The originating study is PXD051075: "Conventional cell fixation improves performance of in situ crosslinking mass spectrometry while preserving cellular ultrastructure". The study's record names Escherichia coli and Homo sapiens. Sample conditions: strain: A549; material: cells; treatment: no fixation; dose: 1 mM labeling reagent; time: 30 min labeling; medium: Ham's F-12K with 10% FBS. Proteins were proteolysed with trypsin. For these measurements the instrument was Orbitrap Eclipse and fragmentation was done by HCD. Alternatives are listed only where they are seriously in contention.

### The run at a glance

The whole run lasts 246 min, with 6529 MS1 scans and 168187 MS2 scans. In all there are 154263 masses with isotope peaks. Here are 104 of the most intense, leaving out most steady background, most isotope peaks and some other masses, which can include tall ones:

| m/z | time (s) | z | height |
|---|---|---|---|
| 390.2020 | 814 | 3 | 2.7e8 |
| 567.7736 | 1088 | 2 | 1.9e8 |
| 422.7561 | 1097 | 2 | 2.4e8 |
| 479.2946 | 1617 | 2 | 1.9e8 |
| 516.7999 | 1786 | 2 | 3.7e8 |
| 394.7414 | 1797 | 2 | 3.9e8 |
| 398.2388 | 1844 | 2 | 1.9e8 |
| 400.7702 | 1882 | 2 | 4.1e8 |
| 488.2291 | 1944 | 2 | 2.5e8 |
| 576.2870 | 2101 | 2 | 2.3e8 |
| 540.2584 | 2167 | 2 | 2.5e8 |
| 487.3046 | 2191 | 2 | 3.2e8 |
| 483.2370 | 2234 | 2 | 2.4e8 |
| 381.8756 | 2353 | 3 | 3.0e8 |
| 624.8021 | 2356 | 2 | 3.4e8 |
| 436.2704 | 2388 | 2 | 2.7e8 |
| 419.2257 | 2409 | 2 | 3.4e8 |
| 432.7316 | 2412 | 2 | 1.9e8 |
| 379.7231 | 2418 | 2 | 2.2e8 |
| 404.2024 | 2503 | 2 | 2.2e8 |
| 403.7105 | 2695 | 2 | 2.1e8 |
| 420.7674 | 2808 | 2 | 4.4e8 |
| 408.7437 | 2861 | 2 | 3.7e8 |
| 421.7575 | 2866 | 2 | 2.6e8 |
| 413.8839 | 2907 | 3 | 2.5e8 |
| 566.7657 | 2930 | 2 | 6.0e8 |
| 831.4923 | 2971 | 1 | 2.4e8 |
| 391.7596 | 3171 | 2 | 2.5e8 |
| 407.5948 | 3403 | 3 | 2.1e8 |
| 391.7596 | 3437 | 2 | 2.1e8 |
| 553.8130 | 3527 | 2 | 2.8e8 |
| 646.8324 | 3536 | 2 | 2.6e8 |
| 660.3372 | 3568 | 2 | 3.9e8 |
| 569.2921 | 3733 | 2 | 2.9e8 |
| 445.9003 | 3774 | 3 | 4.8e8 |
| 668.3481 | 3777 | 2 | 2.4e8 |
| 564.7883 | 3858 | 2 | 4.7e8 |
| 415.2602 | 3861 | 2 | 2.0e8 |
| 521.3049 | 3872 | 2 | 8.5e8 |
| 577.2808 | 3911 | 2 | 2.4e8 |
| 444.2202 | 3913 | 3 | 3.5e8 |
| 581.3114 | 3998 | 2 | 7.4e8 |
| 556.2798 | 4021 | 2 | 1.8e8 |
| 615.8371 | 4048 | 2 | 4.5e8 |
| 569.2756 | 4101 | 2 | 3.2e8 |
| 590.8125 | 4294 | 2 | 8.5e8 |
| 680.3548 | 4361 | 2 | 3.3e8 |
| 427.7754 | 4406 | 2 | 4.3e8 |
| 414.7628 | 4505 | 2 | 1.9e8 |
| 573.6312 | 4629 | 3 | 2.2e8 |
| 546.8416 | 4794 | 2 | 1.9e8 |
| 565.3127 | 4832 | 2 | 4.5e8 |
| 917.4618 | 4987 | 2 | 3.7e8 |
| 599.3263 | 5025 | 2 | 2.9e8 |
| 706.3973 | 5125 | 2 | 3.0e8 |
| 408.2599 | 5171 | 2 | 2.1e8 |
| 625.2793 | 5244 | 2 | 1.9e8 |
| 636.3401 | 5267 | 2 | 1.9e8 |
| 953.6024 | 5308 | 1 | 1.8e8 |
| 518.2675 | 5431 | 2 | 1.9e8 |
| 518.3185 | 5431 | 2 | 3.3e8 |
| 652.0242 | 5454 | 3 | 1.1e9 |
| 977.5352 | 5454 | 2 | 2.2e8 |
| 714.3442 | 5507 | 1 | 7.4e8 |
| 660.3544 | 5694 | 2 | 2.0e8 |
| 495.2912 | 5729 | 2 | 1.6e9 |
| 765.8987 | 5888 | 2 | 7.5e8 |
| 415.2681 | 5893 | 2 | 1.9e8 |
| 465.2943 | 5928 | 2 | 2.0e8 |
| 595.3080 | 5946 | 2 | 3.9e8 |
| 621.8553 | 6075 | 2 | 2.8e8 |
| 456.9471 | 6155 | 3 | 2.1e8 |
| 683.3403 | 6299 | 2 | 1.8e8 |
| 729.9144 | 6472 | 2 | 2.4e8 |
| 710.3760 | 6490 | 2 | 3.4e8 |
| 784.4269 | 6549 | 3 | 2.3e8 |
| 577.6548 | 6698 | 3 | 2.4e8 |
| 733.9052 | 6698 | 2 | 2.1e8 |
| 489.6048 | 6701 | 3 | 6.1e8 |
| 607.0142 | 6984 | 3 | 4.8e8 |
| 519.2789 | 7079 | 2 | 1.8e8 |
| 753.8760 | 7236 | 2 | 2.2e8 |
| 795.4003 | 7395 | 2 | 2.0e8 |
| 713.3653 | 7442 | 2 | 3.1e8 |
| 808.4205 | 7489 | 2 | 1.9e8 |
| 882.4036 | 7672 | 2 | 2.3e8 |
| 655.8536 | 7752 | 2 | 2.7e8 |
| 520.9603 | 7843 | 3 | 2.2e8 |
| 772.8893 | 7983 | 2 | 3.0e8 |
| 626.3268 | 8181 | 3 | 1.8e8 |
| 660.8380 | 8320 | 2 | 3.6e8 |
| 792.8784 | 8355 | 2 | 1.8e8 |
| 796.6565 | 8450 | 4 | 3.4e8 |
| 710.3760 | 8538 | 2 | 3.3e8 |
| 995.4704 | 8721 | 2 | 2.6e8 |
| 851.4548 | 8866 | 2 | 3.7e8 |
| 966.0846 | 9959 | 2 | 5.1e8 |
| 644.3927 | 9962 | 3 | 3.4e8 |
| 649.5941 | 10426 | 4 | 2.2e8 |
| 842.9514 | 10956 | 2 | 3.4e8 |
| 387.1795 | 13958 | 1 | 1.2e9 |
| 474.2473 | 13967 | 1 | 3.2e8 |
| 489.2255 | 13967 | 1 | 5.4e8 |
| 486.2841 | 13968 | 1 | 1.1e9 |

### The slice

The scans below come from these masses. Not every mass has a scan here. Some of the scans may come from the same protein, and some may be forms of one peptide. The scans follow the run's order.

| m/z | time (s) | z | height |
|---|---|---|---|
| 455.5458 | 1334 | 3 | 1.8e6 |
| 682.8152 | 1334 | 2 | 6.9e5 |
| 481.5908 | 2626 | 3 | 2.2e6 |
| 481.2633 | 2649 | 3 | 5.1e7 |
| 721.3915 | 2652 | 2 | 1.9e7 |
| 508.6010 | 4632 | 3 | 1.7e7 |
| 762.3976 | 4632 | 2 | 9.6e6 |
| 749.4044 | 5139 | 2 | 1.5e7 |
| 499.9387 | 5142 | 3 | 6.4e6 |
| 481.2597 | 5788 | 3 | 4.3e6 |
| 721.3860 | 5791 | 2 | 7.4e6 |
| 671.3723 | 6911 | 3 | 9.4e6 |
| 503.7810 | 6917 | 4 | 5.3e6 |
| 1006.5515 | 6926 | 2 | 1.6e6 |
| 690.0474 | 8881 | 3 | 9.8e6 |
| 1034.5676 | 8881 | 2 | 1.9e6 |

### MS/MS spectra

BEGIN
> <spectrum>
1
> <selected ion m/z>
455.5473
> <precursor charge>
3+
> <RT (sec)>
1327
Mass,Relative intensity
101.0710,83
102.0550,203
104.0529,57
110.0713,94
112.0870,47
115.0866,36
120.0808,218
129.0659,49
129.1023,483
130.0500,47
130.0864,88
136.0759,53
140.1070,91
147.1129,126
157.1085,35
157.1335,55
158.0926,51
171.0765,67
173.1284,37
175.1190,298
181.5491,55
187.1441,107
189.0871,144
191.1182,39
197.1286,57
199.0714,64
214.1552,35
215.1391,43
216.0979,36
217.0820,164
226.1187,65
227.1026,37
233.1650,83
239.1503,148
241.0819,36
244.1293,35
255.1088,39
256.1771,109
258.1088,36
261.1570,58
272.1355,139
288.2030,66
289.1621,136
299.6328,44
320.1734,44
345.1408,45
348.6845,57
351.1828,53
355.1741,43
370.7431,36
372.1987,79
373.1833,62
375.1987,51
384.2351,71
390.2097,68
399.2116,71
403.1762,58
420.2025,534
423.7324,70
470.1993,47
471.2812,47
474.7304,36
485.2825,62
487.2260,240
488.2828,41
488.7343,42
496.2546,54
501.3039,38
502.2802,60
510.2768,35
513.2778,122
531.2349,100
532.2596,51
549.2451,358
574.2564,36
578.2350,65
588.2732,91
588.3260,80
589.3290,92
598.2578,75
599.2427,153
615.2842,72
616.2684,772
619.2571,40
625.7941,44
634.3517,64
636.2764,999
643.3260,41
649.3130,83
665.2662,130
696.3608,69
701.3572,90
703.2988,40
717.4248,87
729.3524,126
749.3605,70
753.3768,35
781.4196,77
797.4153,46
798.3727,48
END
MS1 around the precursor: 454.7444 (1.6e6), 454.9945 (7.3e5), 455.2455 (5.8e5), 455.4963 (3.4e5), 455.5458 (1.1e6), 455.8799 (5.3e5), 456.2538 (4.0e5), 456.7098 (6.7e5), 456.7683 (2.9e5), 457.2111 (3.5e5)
Hits:
1. NTRN[+0.9840]EISEMNR (moderate)
2. N[+0.9840]TRNEISEMNR (very weak)
Peak assignments (best match): y(5) at 636.2764; b(5) at 616.2684; y(3) at 420.2025; y(4) at 549.2451; y(1) at 175.1190; b(4) at 487.2260; immonium E at 102.0550; int SE at 217.0820; b(5)-NH3 at 599.2427; int SE-CO at 189.0871; y(2)-NH3 at 272.1355; y(2) at 289.1621; b(6) at 729.3524; y(4)-H2O at 531.2349; a(5) at 588.2732; a(6) at 701.3572; b(3) at 372.1987; b(5)-H2O at 598.2578; y(6) at 749.3605; b(2)-NH3 at 199.0714; int TRN[+0.9840] at 373.1833; y(3)-NH3 at 403.1762; immonium M at 104.0529; y(1)-NH3 at 158.0926; b(7)-H2O at 798.3727; b(4)-NH3 at 470.1993; immonium R-NH3 at 112.0870; b(5)-H2O^2 at 299.6328; y(10)^2 at 625.7941; b(3)-NH3 at 355.1741; b(2) at 216.0979; y(1)-H2O at 157.1085

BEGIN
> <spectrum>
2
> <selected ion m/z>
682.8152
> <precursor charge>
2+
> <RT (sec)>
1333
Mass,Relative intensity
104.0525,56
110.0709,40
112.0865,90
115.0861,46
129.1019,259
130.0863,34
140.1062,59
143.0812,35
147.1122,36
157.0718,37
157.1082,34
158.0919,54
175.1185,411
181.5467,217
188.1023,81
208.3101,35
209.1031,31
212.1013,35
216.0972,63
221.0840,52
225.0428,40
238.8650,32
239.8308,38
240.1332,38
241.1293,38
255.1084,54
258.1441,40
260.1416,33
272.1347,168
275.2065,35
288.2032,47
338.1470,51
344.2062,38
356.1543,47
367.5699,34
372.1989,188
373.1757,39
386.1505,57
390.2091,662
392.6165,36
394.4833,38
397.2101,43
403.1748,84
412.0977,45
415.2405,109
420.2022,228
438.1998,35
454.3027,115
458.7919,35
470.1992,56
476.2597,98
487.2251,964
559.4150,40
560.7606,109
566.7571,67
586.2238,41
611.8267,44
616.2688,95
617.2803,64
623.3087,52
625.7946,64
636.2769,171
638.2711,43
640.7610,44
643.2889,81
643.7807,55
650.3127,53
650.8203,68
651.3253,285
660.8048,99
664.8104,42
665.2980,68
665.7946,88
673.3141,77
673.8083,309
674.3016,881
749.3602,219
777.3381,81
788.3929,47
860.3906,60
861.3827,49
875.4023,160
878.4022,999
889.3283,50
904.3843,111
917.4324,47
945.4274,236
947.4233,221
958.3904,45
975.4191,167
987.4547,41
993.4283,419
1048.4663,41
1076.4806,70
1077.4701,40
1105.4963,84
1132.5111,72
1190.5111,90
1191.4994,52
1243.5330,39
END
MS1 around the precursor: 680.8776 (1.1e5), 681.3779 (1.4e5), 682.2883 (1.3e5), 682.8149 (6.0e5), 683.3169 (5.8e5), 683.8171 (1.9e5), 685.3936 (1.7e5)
Hits:
1. NTRN[+0.9840]EISEMNR (very strong)
Peak assignments: y(7) at 878.4022; b(4) at 487.2251; p-NH3^2 at 674.3016; y(8) at 993.4283; y(1) at 175.1185; p-H2O^2 at 673.8083; b(8) at 945.4274; y(3) at 420.2022; y(6) at 749.3602; b(3) at 372.1989; y(5) at 636.2769; y(2)-NH3 at 272.1347; y(8)-H2O at 975.4191; b(5) at 616.2688; immonium R-NH3 at 112.0865; b(10) at 1190.5111; y(3)-NH3 at 403.1748; a(2) at 188.1023; y(9)-NH3 at 1132.5111; y(9)-NH3^2 at 566.7571; y(10)^2 at 625.7946; y(10)-NH3^2 at 617.2803; b(2) at 216.0972; y(7)-H2O at 860.3906; b(4)-NH3 at 470.1992; immonium M at 104.0525; y(1)-NH3 at 158.0919; y(7)-NH3 at 861.3827; a(8) at 917.4324; a(3) at 344.2062; y(1)-H2O at 157.1082

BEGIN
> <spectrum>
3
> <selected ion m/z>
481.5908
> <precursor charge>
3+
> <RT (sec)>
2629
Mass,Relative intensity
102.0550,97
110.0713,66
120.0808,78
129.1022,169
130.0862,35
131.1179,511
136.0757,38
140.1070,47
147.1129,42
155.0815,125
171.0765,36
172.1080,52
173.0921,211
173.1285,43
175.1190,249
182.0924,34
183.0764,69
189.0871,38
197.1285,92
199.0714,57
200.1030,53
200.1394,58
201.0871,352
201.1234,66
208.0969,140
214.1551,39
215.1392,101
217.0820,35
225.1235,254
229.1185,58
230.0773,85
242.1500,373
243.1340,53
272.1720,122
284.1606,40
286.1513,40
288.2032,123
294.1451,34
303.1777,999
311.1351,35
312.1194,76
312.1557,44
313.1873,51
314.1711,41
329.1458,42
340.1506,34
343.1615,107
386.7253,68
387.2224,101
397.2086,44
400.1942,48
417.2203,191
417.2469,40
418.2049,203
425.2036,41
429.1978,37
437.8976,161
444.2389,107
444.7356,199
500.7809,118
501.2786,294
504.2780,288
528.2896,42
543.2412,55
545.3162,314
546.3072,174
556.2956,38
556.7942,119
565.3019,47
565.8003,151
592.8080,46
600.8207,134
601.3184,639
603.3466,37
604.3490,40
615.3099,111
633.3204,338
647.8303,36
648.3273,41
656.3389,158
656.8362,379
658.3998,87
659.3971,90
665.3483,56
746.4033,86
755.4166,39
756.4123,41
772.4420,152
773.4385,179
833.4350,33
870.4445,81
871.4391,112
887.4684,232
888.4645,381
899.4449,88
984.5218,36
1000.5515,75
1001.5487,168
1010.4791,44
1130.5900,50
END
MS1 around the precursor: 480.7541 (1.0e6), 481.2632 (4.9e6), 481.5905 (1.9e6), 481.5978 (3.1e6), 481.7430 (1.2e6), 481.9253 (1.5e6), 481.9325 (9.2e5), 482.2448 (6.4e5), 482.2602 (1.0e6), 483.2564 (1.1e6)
Hits:
1. LQAEIDNIKN[+0.9840]QR (moderate)
2. LQAEIDN[+0.9840]IKNQR (very weak)
Peak assignments (best match): y(2) at 303.1777; y(10)^2 at 601.3184; y(7) at 888.4645; y(11)-NH3^2 at 656.8362; b(2) at 242.1500; int AE at 201.0871; y(8)^2 at 501.2786; b(9)-H2O^2 at 504.2780; b(2)-NH3 at 225.1235; y(1) at 175.1190; int AE-CO at 173.0921; y(3) at 418.2049; y(7)^2 at 444.7356; y(6) at 773.4385; y(4) at 546.3072; y(8) at 1001.5487; y(11)-H2O^2 at 656.3389; y(9)^2 at 565.8003; y(9)-H2O^2 at 556.7942; y(7)-NH3 at 871.4391; y(6)^2 at 387.2224; immonium E at 102.0550; y(5) at 659.3971; int DN at 230.0773; y(7)-H2O at 870.4445; int AE-H2O at 183.0764; int ID-CO at 201.1234; int ID at 229.1185; y(11)^2 at 665.3483; int QA at 200.1030; int QA-CO at 172.1080; b(3) at 313.1873; y(9) at 1130.5900; y(10)-NH3^2 at 592.8080; b(4)-NH3 at 425.2036; y(6)-NH3 at 756.4123; y(2)-NH3 at 286.1513; a(2) at 214.1551; y(8)-NH3 at 984.5218

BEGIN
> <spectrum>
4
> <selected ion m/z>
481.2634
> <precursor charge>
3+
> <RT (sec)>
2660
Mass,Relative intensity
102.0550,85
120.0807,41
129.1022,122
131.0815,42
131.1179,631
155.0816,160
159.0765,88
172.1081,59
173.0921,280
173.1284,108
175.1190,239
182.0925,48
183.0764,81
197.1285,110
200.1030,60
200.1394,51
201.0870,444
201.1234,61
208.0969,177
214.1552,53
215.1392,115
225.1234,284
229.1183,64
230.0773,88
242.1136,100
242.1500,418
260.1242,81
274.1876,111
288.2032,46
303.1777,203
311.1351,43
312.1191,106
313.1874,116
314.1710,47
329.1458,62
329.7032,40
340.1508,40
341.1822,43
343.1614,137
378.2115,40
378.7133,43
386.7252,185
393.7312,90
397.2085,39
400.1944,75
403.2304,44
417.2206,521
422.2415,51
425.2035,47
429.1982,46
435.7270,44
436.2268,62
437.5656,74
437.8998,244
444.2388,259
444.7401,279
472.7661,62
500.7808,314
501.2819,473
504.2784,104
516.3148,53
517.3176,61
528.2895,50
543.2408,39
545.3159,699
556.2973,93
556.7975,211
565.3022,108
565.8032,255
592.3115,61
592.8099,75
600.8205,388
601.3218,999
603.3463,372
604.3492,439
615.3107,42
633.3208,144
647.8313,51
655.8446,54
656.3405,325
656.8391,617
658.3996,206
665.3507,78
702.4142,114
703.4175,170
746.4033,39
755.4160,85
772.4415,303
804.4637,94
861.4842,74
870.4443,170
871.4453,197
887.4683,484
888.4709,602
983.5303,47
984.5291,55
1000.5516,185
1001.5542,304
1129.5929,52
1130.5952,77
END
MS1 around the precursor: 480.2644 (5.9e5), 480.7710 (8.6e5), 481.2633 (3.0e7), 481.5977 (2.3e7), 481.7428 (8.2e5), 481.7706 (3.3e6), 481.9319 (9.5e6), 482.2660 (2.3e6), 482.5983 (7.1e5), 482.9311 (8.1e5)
Hits:
1. LQAEIDNIKNQR (very strong)
Peak assignments: y(4) at 545.3159; y(3) at 417.2206; y(7) at 887.4683; b(2) at 242.1500; y(10)^2 at 600.8205; y(11)-NH3^2 at 656.3405; y(8)^2 at 500.7808; y(6) at 772.4415; b(2)-NH3 at 225.1234; y(7)^2+i at 444.7401; y(7)^2 at 444.2388; y(1) at 175.1190; y(5) at 658.3996; y(2) at 303.1777; y(6)^2 at 386.7252; y(8) at 1000.5516; y(7)-NH3 at 870.4443; int IDN at 343.1614; b(3) at 313.1874; y(9)^2 at 565.3022; b(9)-H2O^2 at 504.2784; y(9)-H2O^2 at 556.2973; immonium E at 102.0550; y(6)-NH3 at 755.4160; y(10)-NH3^2+i at 592.8099; y(3)-NH3 at 400.1944; int QAE at 329.1458; y(10)-NH3^2 at 592.3115; y(8)-NH3+i at 984.5291; y(11)-H2O^2 at 655.8446; a(2) at 214.1552; y(9) at 1129.5929; y(4)-NH3 at 528.2895; int AEI at 314.1710; y(8)-NH3 at 983.5303; b(4)-NH3 at 425.2035; int AEID at 429.1982; y(7)-NH3^2 at 435.7270; int QAE-H2O at 311.1351; y(6)-NH3^2 at 378.2115; y(5)^2 at 329.7032
Likely also present: TGTVSLEVR, charge 2, m/z 481.27; its peaks: b(2) at 159.0765; b(3) at 260.1242; y(2) at 274.1876; y(3) at 403.2304; y(4) at 516.3148; y(5) at 603.3463; y(6) at 702.4142

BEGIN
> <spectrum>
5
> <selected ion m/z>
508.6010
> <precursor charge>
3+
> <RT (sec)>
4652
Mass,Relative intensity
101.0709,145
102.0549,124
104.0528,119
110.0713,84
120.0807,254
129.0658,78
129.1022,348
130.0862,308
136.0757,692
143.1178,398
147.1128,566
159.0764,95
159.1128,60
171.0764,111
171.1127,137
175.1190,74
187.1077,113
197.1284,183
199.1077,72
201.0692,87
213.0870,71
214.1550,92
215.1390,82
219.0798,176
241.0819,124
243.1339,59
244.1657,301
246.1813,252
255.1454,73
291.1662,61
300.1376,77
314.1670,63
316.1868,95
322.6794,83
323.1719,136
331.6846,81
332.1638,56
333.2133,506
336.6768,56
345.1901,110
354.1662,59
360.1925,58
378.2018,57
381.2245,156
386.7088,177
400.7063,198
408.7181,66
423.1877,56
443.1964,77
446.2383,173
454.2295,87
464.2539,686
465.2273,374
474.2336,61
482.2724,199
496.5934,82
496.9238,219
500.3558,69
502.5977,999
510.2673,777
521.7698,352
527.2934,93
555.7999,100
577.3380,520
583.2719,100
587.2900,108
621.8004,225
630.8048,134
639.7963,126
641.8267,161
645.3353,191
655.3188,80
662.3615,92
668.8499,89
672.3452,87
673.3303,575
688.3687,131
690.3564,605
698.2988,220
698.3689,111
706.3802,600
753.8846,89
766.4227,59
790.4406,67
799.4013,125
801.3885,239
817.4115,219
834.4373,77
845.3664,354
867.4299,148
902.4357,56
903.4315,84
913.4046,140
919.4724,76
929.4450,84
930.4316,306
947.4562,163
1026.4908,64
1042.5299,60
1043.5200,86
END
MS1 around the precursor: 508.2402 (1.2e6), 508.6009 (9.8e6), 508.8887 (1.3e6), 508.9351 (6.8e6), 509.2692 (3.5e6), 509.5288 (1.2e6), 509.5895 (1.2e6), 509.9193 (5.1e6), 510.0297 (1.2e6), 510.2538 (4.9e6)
Hits:
1. QLREYQELMSVK (very strong)
Peak assignments: p-H2O^3 at 502.5977; b(4)-NH3 at 510.2673; immonium Y at 136.0757; y(4) at 464.2539; b(5) at 690.3564; y(6) at 706.3802; b(5)-NH3 at 673.3303; y(1) at 147.1128; y(5) at 577.3380; y(3) at 333.2133; b(7)-H2O^2 at 465.2273; b(8)-H2O^2 at 521.7698; y(1)-H2O at 129.1022; y(1)-NH3 at 130.0862; b(7)-NH3 at 930.4316; y(2) at 246.1813; b(6)-NH3 at 801.3885; y(7)-NH3 at 817.4115; b(6)-H2O^2 at 400.7063; int MS at 219.0798; y(4)-H2O at 446.2383; b(7) at 947.4562; y(10)^2 at 641.8267; b(3)-NH3 at 381.2245; a(1) at 101.0709; b(10)-H2O^2 at 630.8048; y(6)-H2O at 688.3687; immonium E at 102.0549; immonium M at 104.0528; int SV at 187.1077; y(11)^2 at 698.3689; b(9)-H2O^2 at 587.2900; y(3)-NH3 at 316.1868; b(4) at 527.2934; a(5) at 662.3615; a(2) at 214.1550; int MS-H2O at 201.0692; b(5)-H2O at 672.3452; b(8)-NH3 at 1043.5200; b(7)-H2O at 929.4450; int EL-CO at 215.1390; y(7) at 834.4373; b(4)-H2O^2 at 255.1454; y(7)-H2O^2 at 408.7181; b(7)^2 at 474.2336; int SV-CO at 159.1128; b(8)-H2O at 1042.5299; int EL at 243.1339; b(5)-H2O^2 at 336.6768; int LMS at 332.1638
Likely also present: GLFDEYGSK, charge 2, m/z 508.24; its peaks: b(2) at 171.1127; y(3) at 291.1662; y(4) at 454.2295; y(5) at 583.2719; y(6) at 698.2988; y(7) at 845.3664

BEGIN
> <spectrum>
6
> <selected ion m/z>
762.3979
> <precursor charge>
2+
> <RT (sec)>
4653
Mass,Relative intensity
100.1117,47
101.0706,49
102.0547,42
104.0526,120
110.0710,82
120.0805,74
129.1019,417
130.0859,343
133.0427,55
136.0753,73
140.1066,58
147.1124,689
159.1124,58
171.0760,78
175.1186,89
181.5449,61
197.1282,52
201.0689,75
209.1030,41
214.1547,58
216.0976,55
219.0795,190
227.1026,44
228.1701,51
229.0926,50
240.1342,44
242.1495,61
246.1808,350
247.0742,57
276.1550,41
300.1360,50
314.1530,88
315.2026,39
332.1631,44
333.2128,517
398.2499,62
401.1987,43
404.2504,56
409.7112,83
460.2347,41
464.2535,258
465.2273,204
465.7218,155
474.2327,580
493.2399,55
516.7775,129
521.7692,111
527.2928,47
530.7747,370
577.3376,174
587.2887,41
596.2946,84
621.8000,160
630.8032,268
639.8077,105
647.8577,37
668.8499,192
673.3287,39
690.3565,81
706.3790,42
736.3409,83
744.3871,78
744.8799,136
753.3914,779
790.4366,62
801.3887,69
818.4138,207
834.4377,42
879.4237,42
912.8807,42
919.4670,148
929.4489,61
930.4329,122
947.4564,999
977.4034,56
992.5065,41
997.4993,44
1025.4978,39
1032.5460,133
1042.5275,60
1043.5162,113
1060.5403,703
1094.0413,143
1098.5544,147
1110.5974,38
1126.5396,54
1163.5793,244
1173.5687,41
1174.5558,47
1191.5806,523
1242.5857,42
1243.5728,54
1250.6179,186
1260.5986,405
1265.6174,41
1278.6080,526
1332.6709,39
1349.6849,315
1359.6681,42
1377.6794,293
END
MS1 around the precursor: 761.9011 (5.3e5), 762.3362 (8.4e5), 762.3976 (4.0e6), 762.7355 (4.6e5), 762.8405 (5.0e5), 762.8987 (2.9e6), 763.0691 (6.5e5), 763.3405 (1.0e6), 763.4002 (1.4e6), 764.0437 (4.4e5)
Same neutral mass as scan 5, in a different charge state and at about the same time. Recurring here: that scan's b(7)^2, y(1), y(2), y(3), y(4), y(5), y(6) and y(7).
Hits:
1. QLREYQELMSVK (very strong)
Peak assignments: b(7) at 947.4564; p-H2O^2 at 753.3914; b(8) at 1060.5403; y(1) at 147.1124; b(7)^2 at 474.2327; b(10) at 1278.6080; b(9) at 1191.5806; y(3) at 333.2128; y(1)-H2O at 129.1019; b(10)-H2O at 1260.5986; b(8)^2 at 530.7747; y(2) at 246.1808; y(1)-NH3 at 130.0859; a(11) at 1349.6849; b(11) at 1377.6794; b(10)-H2O^2 at 630.8032; y(4) at 464.2535; a(9) at 1163.5793; b(6) at 818.4138; b(7)-H2O^2 at 465.2273; int MS at 219.0795; a(10) at 1250.6179; y(5) at 577.3376; b(7)-NH3^2 at 465.7218; a(7) at 919.4670; a(8) at 1032.5460; b(7)-NH3 at 930.4329; immonium M at 104.0526; b(8)-NH3 at 1043.5162; b(8)-H2O^2 at 521.7692; b(10)^2 at 639.8077; int LMS-H2O at 314.1530; b(9)^2 at 596.2946; b(6)^2 at 409.7112; b(5) at 690.3565; int MS-H2O at 201.0689; immonium Y at 136.0753; b(6)-NH3 at 801.3887; b(3) at 398.2499; b(2) at 242.1495; b(7)-H2O at 929.4489; b(8)-H2O at 1042.5275; a(2) at 214.1547; y(9) at 1126.5396; y(2)-H2O at 228.1701; a(1) at 101.0706; b(9)-NH3 at 1174.5558; b(4) at 527.2928; int LMS at 332.1631; y(8) at 997.4993; b(6)-NH3^2 at 401.1987; y(6) at 706.3790; y(7) at 834.4377; immonium E at 102.0547; b(11)-H2O at 1359.6681; b(9)-H2O at 1173.5687; b(9)-H2O^2 at 587.2887; y(10)-NH3 at 1265.6174; b(5)-NH3 at 673.3287; y(3)-H2O at 315.2026

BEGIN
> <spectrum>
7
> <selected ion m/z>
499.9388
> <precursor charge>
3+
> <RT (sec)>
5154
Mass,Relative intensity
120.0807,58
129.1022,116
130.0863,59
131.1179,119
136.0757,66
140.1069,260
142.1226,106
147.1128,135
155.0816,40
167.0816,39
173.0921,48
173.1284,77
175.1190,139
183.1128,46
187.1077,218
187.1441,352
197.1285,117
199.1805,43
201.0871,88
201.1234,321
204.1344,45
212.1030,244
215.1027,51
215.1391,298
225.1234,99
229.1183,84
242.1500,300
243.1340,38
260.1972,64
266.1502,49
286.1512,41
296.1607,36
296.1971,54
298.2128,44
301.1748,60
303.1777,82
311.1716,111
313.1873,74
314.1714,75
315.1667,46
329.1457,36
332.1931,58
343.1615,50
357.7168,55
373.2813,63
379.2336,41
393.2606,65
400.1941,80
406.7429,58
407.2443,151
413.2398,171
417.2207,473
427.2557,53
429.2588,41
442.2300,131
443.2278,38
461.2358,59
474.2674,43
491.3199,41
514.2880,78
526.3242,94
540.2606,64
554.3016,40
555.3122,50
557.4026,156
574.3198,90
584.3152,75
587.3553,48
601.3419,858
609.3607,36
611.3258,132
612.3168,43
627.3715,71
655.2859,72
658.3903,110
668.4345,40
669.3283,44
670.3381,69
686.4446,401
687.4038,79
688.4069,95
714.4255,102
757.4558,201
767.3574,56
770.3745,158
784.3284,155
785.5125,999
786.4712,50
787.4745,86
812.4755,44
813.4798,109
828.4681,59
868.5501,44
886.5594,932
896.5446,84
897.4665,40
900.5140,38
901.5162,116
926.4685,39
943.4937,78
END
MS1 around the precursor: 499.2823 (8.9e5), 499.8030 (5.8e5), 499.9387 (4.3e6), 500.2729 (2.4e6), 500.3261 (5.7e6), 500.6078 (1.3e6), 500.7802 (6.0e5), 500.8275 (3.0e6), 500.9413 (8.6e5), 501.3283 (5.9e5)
Relative to scan 4, the neutral mass is about 56.03 Da heavier. The peaks in common include scan 4's b(2), b(3), y(1), y(2) and y(3). Shifted by that mass, divided by the ion's charge: that scan's y(4) to 601.3419, y(5) to 714.4255, y(5)^2 to 357.7168, y(6) to 828.4681, y(7) to 943.4937.
Hits:
1. LQAEIDNIK[+56.0262]NQR (strong)
Peak assignments: y(4) at 601.3419; y(3) at 417.2207; b(2) at 242.1500; y(1) at 175.1190; b(4) at 442.2300; y(5) at 714.4255; b(2)-NH3 at 225.1234; y(2) at 303.1777; y(3)-NH3 at 400.1941; y(7) at 943.4937; y(4)-NH3 at 584.3152; int AEI at 314.1714; b(3) at 313.1873; b(6) at 670.3381; y(4)^2 at 301.1748; y(6) at 828.4681; b(7)-NH3 at 767.3574; y(5)^2 at 357.7168; int IDN at 343.1615; b(5) at 555.3122; y(2)-NH3 at 286.1512; b(8) at 897.4665; y(7)-NH3 at 926.4685; int QAE at 329.1457; b(3)-NH3 at 296.1607

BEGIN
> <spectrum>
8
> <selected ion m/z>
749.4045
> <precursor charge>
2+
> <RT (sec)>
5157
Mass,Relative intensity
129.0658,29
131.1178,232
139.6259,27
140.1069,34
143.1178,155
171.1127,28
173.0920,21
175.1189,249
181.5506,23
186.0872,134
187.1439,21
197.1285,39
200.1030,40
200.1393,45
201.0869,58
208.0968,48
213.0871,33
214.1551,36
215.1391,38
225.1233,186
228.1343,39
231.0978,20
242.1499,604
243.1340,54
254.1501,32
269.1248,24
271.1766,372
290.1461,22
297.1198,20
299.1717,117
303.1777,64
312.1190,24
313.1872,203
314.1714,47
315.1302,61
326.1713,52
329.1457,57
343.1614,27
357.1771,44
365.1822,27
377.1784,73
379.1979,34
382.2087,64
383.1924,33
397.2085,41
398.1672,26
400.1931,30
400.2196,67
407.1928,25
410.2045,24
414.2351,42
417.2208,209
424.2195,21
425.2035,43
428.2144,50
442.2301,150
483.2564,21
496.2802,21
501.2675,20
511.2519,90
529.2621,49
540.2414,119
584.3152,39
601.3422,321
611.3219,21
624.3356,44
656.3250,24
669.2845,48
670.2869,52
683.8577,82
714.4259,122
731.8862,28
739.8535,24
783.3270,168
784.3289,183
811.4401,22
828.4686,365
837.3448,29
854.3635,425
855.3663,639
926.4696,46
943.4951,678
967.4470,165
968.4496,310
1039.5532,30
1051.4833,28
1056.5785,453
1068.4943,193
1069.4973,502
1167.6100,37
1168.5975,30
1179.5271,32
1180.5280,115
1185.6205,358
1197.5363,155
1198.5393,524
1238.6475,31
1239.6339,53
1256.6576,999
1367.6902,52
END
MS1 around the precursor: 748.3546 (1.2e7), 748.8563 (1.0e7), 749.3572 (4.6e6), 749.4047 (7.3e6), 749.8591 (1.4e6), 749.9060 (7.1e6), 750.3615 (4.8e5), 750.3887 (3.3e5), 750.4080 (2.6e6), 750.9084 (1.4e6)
The same neutral mass as scan 7, in a different charge state and at about the same time. Shared peaks include scan 7's b(4), y(1), y(2), y(3), y(4), y(5), y(6) and y(7).
Hits:
1. LQAEIDNIK[+56.0262]NQR (strong)
Peak assignments: y(10) at 1256.6576; y(7) at 943.4951; b(2) at 242.1499; y(8) at 1056.5785; int K[+56.0262]N-CO at 271.1766; y(6) at 828.4686; y(9) at 1185.6205; y(4) at 601.3422; y(1) at 175.1189; y(3) at 417.2208; b(3) at 313.1872; b(2)-NH3 at 225.1233; b(4) at 442.2301; y(5) at 714.4259; int K[+56.0262]N at 299.1717; y(11)-H2O^2 at 683.8577; y(2) at 303.1777; int AE at 201.0869; int QAE at 329.1457; int EI at 243.1340; y(10)-NH3 at 1239.6339; y(11)-NH3 at 1367.6902; int AEI at 314.1714; y(7)-NH3 at 926.4696; int NI-CO at 200.1393; b(4)-NH3 at 425.2035; a(4) at 414.2351; int QA at 200.1030; y(4)-NH3 at 584.3152; int NI at 228.1343; int EI-CO at 215.1391; y(9)-H2O at 1167.6100; a(2) at 214.1551; y(10)-H2O at 1238.6475; y(9)-NH3 at 1168.5975; y(3)-NH3 at 400.1931; y(8)-NH3 at 1039.5532; int IDN at 343.1614; y(6)-NH3 at 811.4401; int AE-CO at 173.0920; b(4)-H2O at 424.2195

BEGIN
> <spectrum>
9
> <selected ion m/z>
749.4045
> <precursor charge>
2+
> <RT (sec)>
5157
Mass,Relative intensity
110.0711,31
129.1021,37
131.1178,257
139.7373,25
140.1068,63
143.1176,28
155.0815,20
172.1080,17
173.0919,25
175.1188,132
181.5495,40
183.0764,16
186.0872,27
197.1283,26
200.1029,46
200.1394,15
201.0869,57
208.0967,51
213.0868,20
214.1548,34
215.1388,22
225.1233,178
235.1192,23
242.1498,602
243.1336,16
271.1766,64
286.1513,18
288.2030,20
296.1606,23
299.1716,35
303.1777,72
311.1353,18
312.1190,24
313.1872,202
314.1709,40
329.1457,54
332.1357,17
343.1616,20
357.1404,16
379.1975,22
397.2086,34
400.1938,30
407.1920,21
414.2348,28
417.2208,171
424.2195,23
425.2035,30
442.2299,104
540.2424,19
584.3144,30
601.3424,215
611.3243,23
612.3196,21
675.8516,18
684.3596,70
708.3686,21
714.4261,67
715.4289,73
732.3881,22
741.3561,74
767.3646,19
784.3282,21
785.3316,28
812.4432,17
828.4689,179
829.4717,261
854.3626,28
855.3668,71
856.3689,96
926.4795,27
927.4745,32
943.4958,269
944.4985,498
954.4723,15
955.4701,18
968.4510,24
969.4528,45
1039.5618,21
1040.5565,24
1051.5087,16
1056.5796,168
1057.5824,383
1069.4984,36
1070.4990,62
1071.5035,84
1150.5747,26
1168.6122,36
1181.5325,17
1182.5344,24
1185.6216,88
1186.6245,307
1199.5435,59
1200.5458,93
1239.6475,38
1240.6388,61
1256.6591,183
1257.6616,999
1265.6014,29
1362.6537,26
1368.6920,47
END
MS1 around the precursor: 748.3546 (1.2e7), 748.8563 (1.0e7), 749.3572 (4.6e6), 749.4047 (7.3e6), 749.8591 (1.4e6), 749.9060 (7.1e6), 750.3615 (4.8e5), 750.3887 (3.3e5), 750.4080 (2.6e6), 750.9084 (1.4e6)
Same precursor as scan 8 and at about the same time. Shared peaks include that scan's y(3), y(4), y(5), y(6), y(7), y(8), y(9) and y(10).
Hits:
1. LQAEIDNIK[+56.0262]NQR (strong)
Peak assignments: b(2) at 242.1498; y(7) at 943.4958; y(4) at 601.3424; b(3) at 313.1872; y(10) at 1256.6591; y(6) at 828.4689; b(2)-NH3 at 225.1233; y(3) at 417.2208; y(8) at 1056.5796; y(1) at 175.1188; b(4) at 442.2299; y(9) at 1185.6216; y(2) at 303.1777; y(5) at 714.4261; int QAE at 329.1457; int AEI at 314.1709; a(2) at 214.1548; y(4)-NH3 at 584.3144; b(4)-NH3 at 425.2035; y(3)-NH3 at 400.1938; a(4) at 414.2348; y(8)-NH3+i at 1040.5565; b(3)-NH3 at 296.1606; b(4)-H2O at 424.2195; y(8)-NH3 at 1039.5618; int IDN at 343.1616; b(7)-NH3 at 767.3646; y(2)-NH3 at 286.1513; int QAE-H2O at 311.1353

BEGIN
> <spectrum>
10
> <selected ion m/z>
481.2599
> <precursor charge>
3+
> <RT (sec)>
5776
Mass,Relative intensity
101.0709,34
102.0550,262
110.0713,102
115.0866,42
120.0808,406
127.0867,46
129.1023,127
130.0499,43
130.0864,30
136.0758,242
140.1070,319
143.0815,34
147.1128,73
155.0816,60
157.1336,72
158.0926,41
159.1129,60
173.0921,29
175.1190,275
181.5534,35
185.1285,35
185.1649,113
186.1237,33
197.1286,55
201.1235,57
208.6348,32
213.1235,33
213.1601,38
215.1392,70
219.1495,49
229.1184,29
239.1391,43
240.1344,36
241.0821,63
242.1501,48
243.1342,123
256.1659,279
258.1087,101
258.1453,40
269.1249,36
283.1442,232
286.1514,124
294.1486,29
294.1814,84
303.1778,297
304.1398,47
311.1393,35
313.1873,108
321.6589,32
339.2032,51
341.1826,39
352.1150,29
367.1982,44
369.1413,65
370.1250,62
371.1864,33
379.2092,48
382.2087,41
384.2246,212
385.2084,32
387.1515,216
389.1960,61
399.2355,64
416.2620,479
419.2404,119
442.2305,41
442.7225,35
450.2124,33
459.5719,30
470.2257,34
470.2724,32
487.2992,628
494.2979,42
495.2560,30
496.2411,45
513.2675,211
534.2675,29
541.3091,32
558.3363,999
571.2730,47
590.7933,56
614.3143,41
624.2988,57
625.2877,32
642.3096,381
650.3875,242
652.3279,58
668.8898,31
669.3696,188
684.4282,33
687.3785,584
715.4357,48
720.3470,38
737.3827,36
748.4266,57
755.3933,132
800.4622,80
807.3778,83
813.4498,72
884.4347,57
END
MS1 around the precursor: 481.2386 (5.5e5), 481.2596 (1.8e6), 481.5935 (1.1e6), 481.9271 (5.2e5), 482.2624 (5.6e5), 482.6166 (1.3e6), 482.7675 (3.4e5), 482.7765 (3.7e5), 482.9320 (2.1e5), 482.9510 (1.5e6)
Hits:
1. AK[+56.0262]QEELEAALQR (strong)
Peak assignments: y(5) at 558.3363; y(4) at 487.2992; y(6) at 687.3785; y(3) at 416.2620; b(5) at 642.3096; y(2) at 303.1778; b(2) at 256.1659; y(1) at 175.1190; immonium E at 102.0550; int QEE at 387.1515; b(3) at 384.2246; b(4) at 513.2675; y(6)-H2O at 669.3696; b(6) at 755.3933; y(2)-NH3 at 286.1514; int EL at 243.1342; int K[+56.0262]Q at 313.1873; int QE at 258.1087; y(7) at 800.4622; int AL-CO at 157.1336; int EL-CO at 215.1392; int QEE-H2O at 369.1413; y(3)-NH3 at 399.2355; b(5)-H2O at 624.2988; b(7) at 884.4347; int LQ at 242.1501; int K[+56.0262]QEE at 571.2730; b(4)-NH3 at 496.2411; b(3)-NH3 at 367.1982; b(2)-NH3 at 239.1391; int AA-CO at 115.0866; y(1)-NH3 at 158.0926; int K[+56.0262]QE at 442.2305; a(5) at 614.3143; b(6)-H2O at 737.3827; int AL at 185.1285; b(7)^2 at 442.7225; int AA at 143.0815; immonium Q at 101.0709; y(3)^2 at 208.6348; b(5)^2 at 321.6589; y(4)-NH3 at 470.2724; int LEAA at 385.2084; y(5)-NH3 at 541.3091; b(5)-NH3 at 625.2877; b(4)-H2O at 495.2560

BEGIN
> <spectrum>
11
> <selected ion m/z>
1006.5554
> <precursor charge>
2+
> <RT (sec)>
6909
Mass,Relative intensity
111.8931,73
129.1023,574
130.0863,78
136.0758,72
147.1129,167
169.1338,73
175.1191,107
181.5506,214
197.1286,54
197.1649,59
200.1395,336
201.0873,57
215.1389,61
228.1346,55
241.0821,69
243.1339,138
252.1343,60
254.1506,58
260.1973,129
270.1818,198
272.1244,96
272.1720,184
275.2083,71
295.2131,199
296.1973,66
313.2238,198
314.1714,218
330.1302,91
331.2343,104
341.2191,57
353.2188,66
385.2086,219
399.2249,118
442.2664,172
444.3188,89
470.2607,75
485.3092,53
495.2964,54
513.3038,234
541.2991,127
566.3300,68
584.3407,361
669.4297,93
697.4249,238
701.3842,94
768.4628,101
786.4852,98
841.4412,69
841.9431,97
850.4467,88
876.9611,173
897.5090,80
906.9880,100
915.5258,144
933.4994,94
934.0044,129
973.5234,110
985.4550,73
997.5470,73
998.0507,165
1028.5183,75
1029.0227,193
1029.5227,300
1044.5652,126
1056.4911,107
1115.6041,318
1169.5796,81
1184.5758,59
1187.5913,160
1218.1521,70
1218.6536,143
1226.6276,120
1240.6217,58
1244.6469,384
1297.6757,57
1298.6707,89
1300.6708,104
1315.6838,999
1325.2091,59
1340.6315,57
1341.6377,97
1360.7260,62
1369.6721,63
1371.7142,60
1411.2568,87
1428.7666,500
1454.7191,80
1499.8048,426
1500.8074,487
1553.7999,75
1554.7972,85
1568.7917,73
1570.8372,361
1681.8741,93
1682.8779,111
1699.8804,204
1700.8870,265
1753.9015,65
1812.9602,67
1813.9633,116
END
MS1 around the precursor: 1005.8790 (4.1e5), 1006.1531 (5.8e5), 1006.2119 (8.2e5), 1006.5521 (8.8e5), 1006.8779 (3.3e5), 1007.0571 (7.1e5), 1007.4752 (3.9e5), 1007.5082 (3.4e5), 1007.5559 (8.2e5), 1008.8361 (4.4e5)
Hits:
1. AKLEAAIAEAEERGELALK (very strong)
Peak assignments: y(12) at 1315.6838; y(1)-H2O at 129.1023; y(13) at 1428.7666; y(14)+i at 1500.8074; y(14) at 1499.8048; y(11) at 1244.6469; b(6) at 584.3407; y(15) at 1570.8372; b(2) at 200.1395; y(10) at 1115.6041; y(16)+i at 1700.8870; b(7) at 697.4249; b(5) at 513.3038; int LEAA at 385.2086; int LEA at 314.1714; y(16) at 1699.8804; b(3)-H2O at 295.2131; b(3) at 313.2238; b(17)^2 at 876.9611; b(4) at 442.2664; y(1) at 147.1129; p-NH3^2 at 998.0507; y(8) at 915.5258; int LE at 243.1339; b(18)^2+i at 934.0044; y(2) at 260.1973; y(9) at 1044.5652; b(12) at 1226.6276; y(17)+i at 1813.9633; b(16)+i at 1682.8779; y(3) at 331.2343; b(8) at 768.4628; y(17)^2 at 906.9880; y(7) at 786.4852; b(16)^2+i at 841.9431; int EAA at 272.1244; b(18)^2 at 933.4994; a(7) at 669.4297; b(16) at 1681.8741; int EAE at 330.1302; y(4) at 444.3188; y(12)-NH3 at 1298.6707; y(16)^2 at 850.4467; b(9) at 897.5090; y(1)-NH3 at 130.0863; p-H2O^2 at 997.5470; b(15) at 1568.7917; b(16)^2 at 841.4412; b(6)-H2O at 566.3300; y(17) at 1812.9602; b(3)-NH3 at 296.1973; int LE-CO at 215.1389; y(12)-H2O at 1297.6757; int EA at 201.0873; b(5)-H2O at 495.2964; a(5) at 485.3092

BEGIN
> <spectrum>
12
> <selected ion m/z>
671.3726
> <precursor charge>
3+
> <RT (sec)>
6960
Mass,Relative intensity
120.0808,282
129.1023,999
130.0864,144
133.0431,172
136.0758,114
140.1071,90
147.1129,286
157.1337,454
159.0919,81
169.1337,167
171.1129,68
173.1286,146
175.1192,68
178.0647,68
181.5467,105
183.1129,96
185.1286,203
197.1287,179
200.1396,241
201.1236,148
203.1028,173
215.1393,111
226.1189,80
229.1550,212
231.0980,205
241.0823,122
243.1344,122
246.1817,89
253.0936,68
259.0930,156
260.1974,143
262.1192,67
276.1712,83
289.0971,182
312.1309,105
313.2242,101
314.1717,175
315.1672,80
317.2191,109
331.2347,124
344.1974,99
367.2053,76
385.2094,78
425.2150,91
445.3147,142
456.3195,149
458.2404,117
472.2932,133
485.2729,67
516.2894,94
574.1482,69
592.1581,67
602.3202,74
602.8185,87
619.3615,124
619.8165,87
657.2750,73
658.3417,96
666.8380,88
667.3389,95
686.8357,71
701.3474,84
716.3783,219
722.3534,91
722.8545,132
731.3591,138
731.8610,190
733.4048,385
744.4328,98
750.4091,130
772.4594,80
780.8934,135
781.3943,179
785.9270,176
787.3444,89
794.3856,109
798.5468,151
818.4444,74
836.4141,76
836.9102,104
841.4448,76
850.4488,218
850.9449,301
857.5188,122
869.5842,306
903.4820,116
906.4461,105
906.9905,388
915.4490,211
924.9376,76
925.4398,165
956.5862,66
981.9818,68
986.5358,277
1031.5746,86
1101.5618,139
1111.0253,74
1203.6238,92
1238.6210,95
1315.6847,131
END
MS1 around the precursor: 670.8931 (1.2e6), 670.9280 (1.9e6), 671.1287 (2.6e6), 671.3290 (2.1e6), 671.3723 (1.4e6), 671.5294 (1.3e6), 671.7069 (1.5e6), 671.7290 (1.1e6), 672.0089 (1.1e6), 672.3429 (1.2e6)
The same neutral mass as scan 11, in a different charge state. Shared peaks include that scan's b(3), b(16)^2, y(1), y(2), y(3), y(12), y(16)^2 and y(17)^2.
Hits:
1. AKLEAAIAEAEERGELALK (strong)
Peak assignments: y(1)-H2O at 129.1023; y(17)^2 at 906.9905; y(16)^2+i at 850.9449; y(1) at 147.1129; b(2) at 200.1396; y(16)^2 at 850.4488; y(15)^2 at 785.9270; y(1)-NH3 at 130.0864; y(2) at 260.1974; y(12) at 1315.6847; y(14)^2 at 750.4091; y(3) at 331.2347; b(3) at 313.2242; b(2)-NH3 at 183.1129; y(12)^2 at 658.3417; b(16)^2 at 841.4448
Likely also present: AIELWYHDPAC[+57.0215]TTPVLK, charge 3, m/z 672.01; its peaks: b(2) at 185.1286; b(3) at 314.1717; y(4) at 456.3195; y(7) at 818.4444; y(9) at 986.5358; y(10) at 1101.5618; y(11) at 1238.6210

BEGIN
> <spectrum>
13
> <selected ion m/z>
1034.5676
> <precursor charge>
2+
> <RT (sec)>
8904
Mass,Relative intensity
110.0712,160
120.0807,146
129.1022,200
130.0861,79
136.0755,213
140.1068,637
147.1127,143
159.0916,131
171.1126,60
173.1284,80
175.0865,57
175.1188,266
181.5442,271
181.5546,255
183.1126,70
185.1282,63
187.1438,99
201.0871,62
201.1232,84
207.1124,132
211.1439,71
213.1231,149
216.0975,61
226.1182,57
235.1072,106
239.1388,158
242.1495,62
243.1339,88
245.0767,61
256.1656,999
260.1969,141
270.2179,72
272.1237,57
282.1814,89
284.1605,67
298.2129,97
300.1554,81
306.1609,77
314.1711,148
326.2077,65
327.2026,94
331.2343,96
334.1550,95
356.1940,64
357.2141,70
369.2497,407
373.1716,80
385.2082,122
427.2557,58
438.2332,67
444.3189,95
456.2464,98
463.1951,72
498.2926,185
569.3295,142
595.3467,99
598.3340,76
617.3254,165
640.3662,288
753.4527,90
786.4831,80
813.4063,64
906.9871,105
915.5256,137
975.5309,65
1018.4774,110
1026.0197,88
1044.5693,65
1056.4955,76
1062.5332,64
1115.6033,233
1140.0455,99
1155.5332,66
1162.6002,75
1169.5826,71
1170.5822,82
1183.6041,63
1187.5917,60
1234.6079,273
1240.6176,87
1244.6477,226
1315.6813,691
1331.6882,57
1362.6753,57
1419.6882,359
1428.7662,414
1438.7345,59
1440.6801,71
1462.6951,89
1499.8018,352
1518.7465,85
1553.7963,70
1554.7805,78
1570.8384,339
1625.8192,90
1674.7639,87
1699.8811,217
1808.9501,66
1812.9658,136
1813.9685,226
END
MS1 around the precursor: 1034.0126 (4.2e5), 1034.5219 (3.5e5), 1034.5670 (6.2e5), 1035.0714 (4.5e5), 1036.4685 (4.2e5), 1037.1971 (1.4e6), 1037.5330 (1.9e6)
Relative to scan 11, the neutral mass is about 56.02 Da heavier. Recurring here: scan 11's y(11), y(12), y(13), y(14), y(15), y(16), y(17) and y(17)^2. Shifted by that mass: that scan's b(2) to 256.1656, b(3) to 369.2497, b(4) to 498.2926, b(5) to 569.3295, b(6) to 640.3662.
Hits:
1. AK[+56.0262]LEAAIAEAEERGELALK (strong)
Peak assignments: b(2) at 256.1656; y(12) at 1315.6813; y(13) at 1428.7662; b(3) at 369.2497; y(14) at 1499.8018; y(15) at 1570.8384; b(6) at 640.3662; y(10) at 1115.6033; y(11) at 1244.6477; y(17)+i at 1813.9685; y(16) at 1699.8811; y(1)-H2O at 129.1022; b(4) at 498.2926; b(2)-NH3 at 239.1388; int LEA at 314.1711; y(1) at 147.1127; b(5) at 569.3295; y(2) at 260.1969; y(8) at 915.5256; y(17) at 1812.9658; int LEAA at 385.2082; y(17)^2 at 906.9871; int K[+56.0262]L at 298.2129; y(3) at 331.2343; y(4) at 444.3189; int AAIA at 327.2026; b(7) at 753.4527; int LE at 243.1339; int GEL at 300.1554; y(7) at 786.4831; y(1)-NH3 at 130.0861; int K[+56.0262]L-CO at 270.2179; b(17) at 1808.9501; y(9) at 1044.5693; int AI at 185.1282; int EA at 201.0871; int K[+56.0262]LE at 427.2557; int EAA at 272.1237

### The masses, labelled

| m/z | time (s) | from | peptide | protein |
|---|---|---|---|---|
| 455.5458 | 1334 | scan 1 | NTRN[+0.9840]EISEMNR (site uncertain) | KRT7 (or a close relative) |
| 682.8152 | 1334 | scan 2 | NTRN[+0.9840]EISEMNR | KRT7 (or a close relative) |
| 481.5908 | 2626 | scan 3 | LQAEIDNIKN[+0.9840]QR (site uncertain) | KRT7 (or a close relative) |
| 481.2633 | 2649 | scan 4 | LQAEIDNIKNQR | KRT7 (or a close relative) |
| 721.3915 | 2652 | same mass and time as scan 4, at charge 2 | LQAEIDNIKNQR | KRT7 (or a close relative) |
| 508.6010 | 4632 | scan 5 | QLREYQELMSVK | KRT7 (or a close relative) |
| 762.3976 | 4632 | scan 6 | QLREYQELMSVK | KRT7 (or a close relative) |
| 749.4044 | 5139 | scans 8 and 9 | LQAEIDNIK[+56.0262]NQR | KRT7 (or a close relative) |
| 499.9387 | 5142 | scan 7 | LQAEIDNIK[+56.0262]NQR | KRT7 (or a close relative) |
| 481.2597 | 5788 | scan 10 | AK[+56.0262]QEELEAALQR | KRT7 (or a close relative) |
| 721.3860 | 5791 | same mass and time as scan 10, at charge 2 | AK[+56.0262]QEELEAALQR | KRT7 (or a close relative) |
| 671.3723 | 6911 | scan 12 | AKLEAAIAEAEERGELALK | KRT7 (or a close relative) |
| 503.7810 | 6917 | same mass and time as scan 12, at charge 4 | AKLEAAIAEAEERGELALK | KRT7 (or a close relative) |
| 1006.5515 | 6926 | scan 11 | AKLEAAIAEAEERGELALK | KRT7 (or a close relative) |
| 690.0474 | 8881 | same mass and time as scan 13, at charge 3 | AK[+56.0262]LEAAIAEAEERGELALK | KRT7 (or a close relative) |
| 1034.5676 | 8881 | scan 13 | AK[+56.0262]LEAAIAEAEERGELALK | KRT7 (or a close relative) |

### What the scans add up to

- Scans 1, 2, 3, 4, 5, 6, 7, 8, 9, 10, 11, 12 and 13: 5 peptides of Keratin, type II cytoskeletal 7 (KRT7, P08729). These scans cover residues 303-313, 318-348, 352-363 and 371-382 of its 469 residues.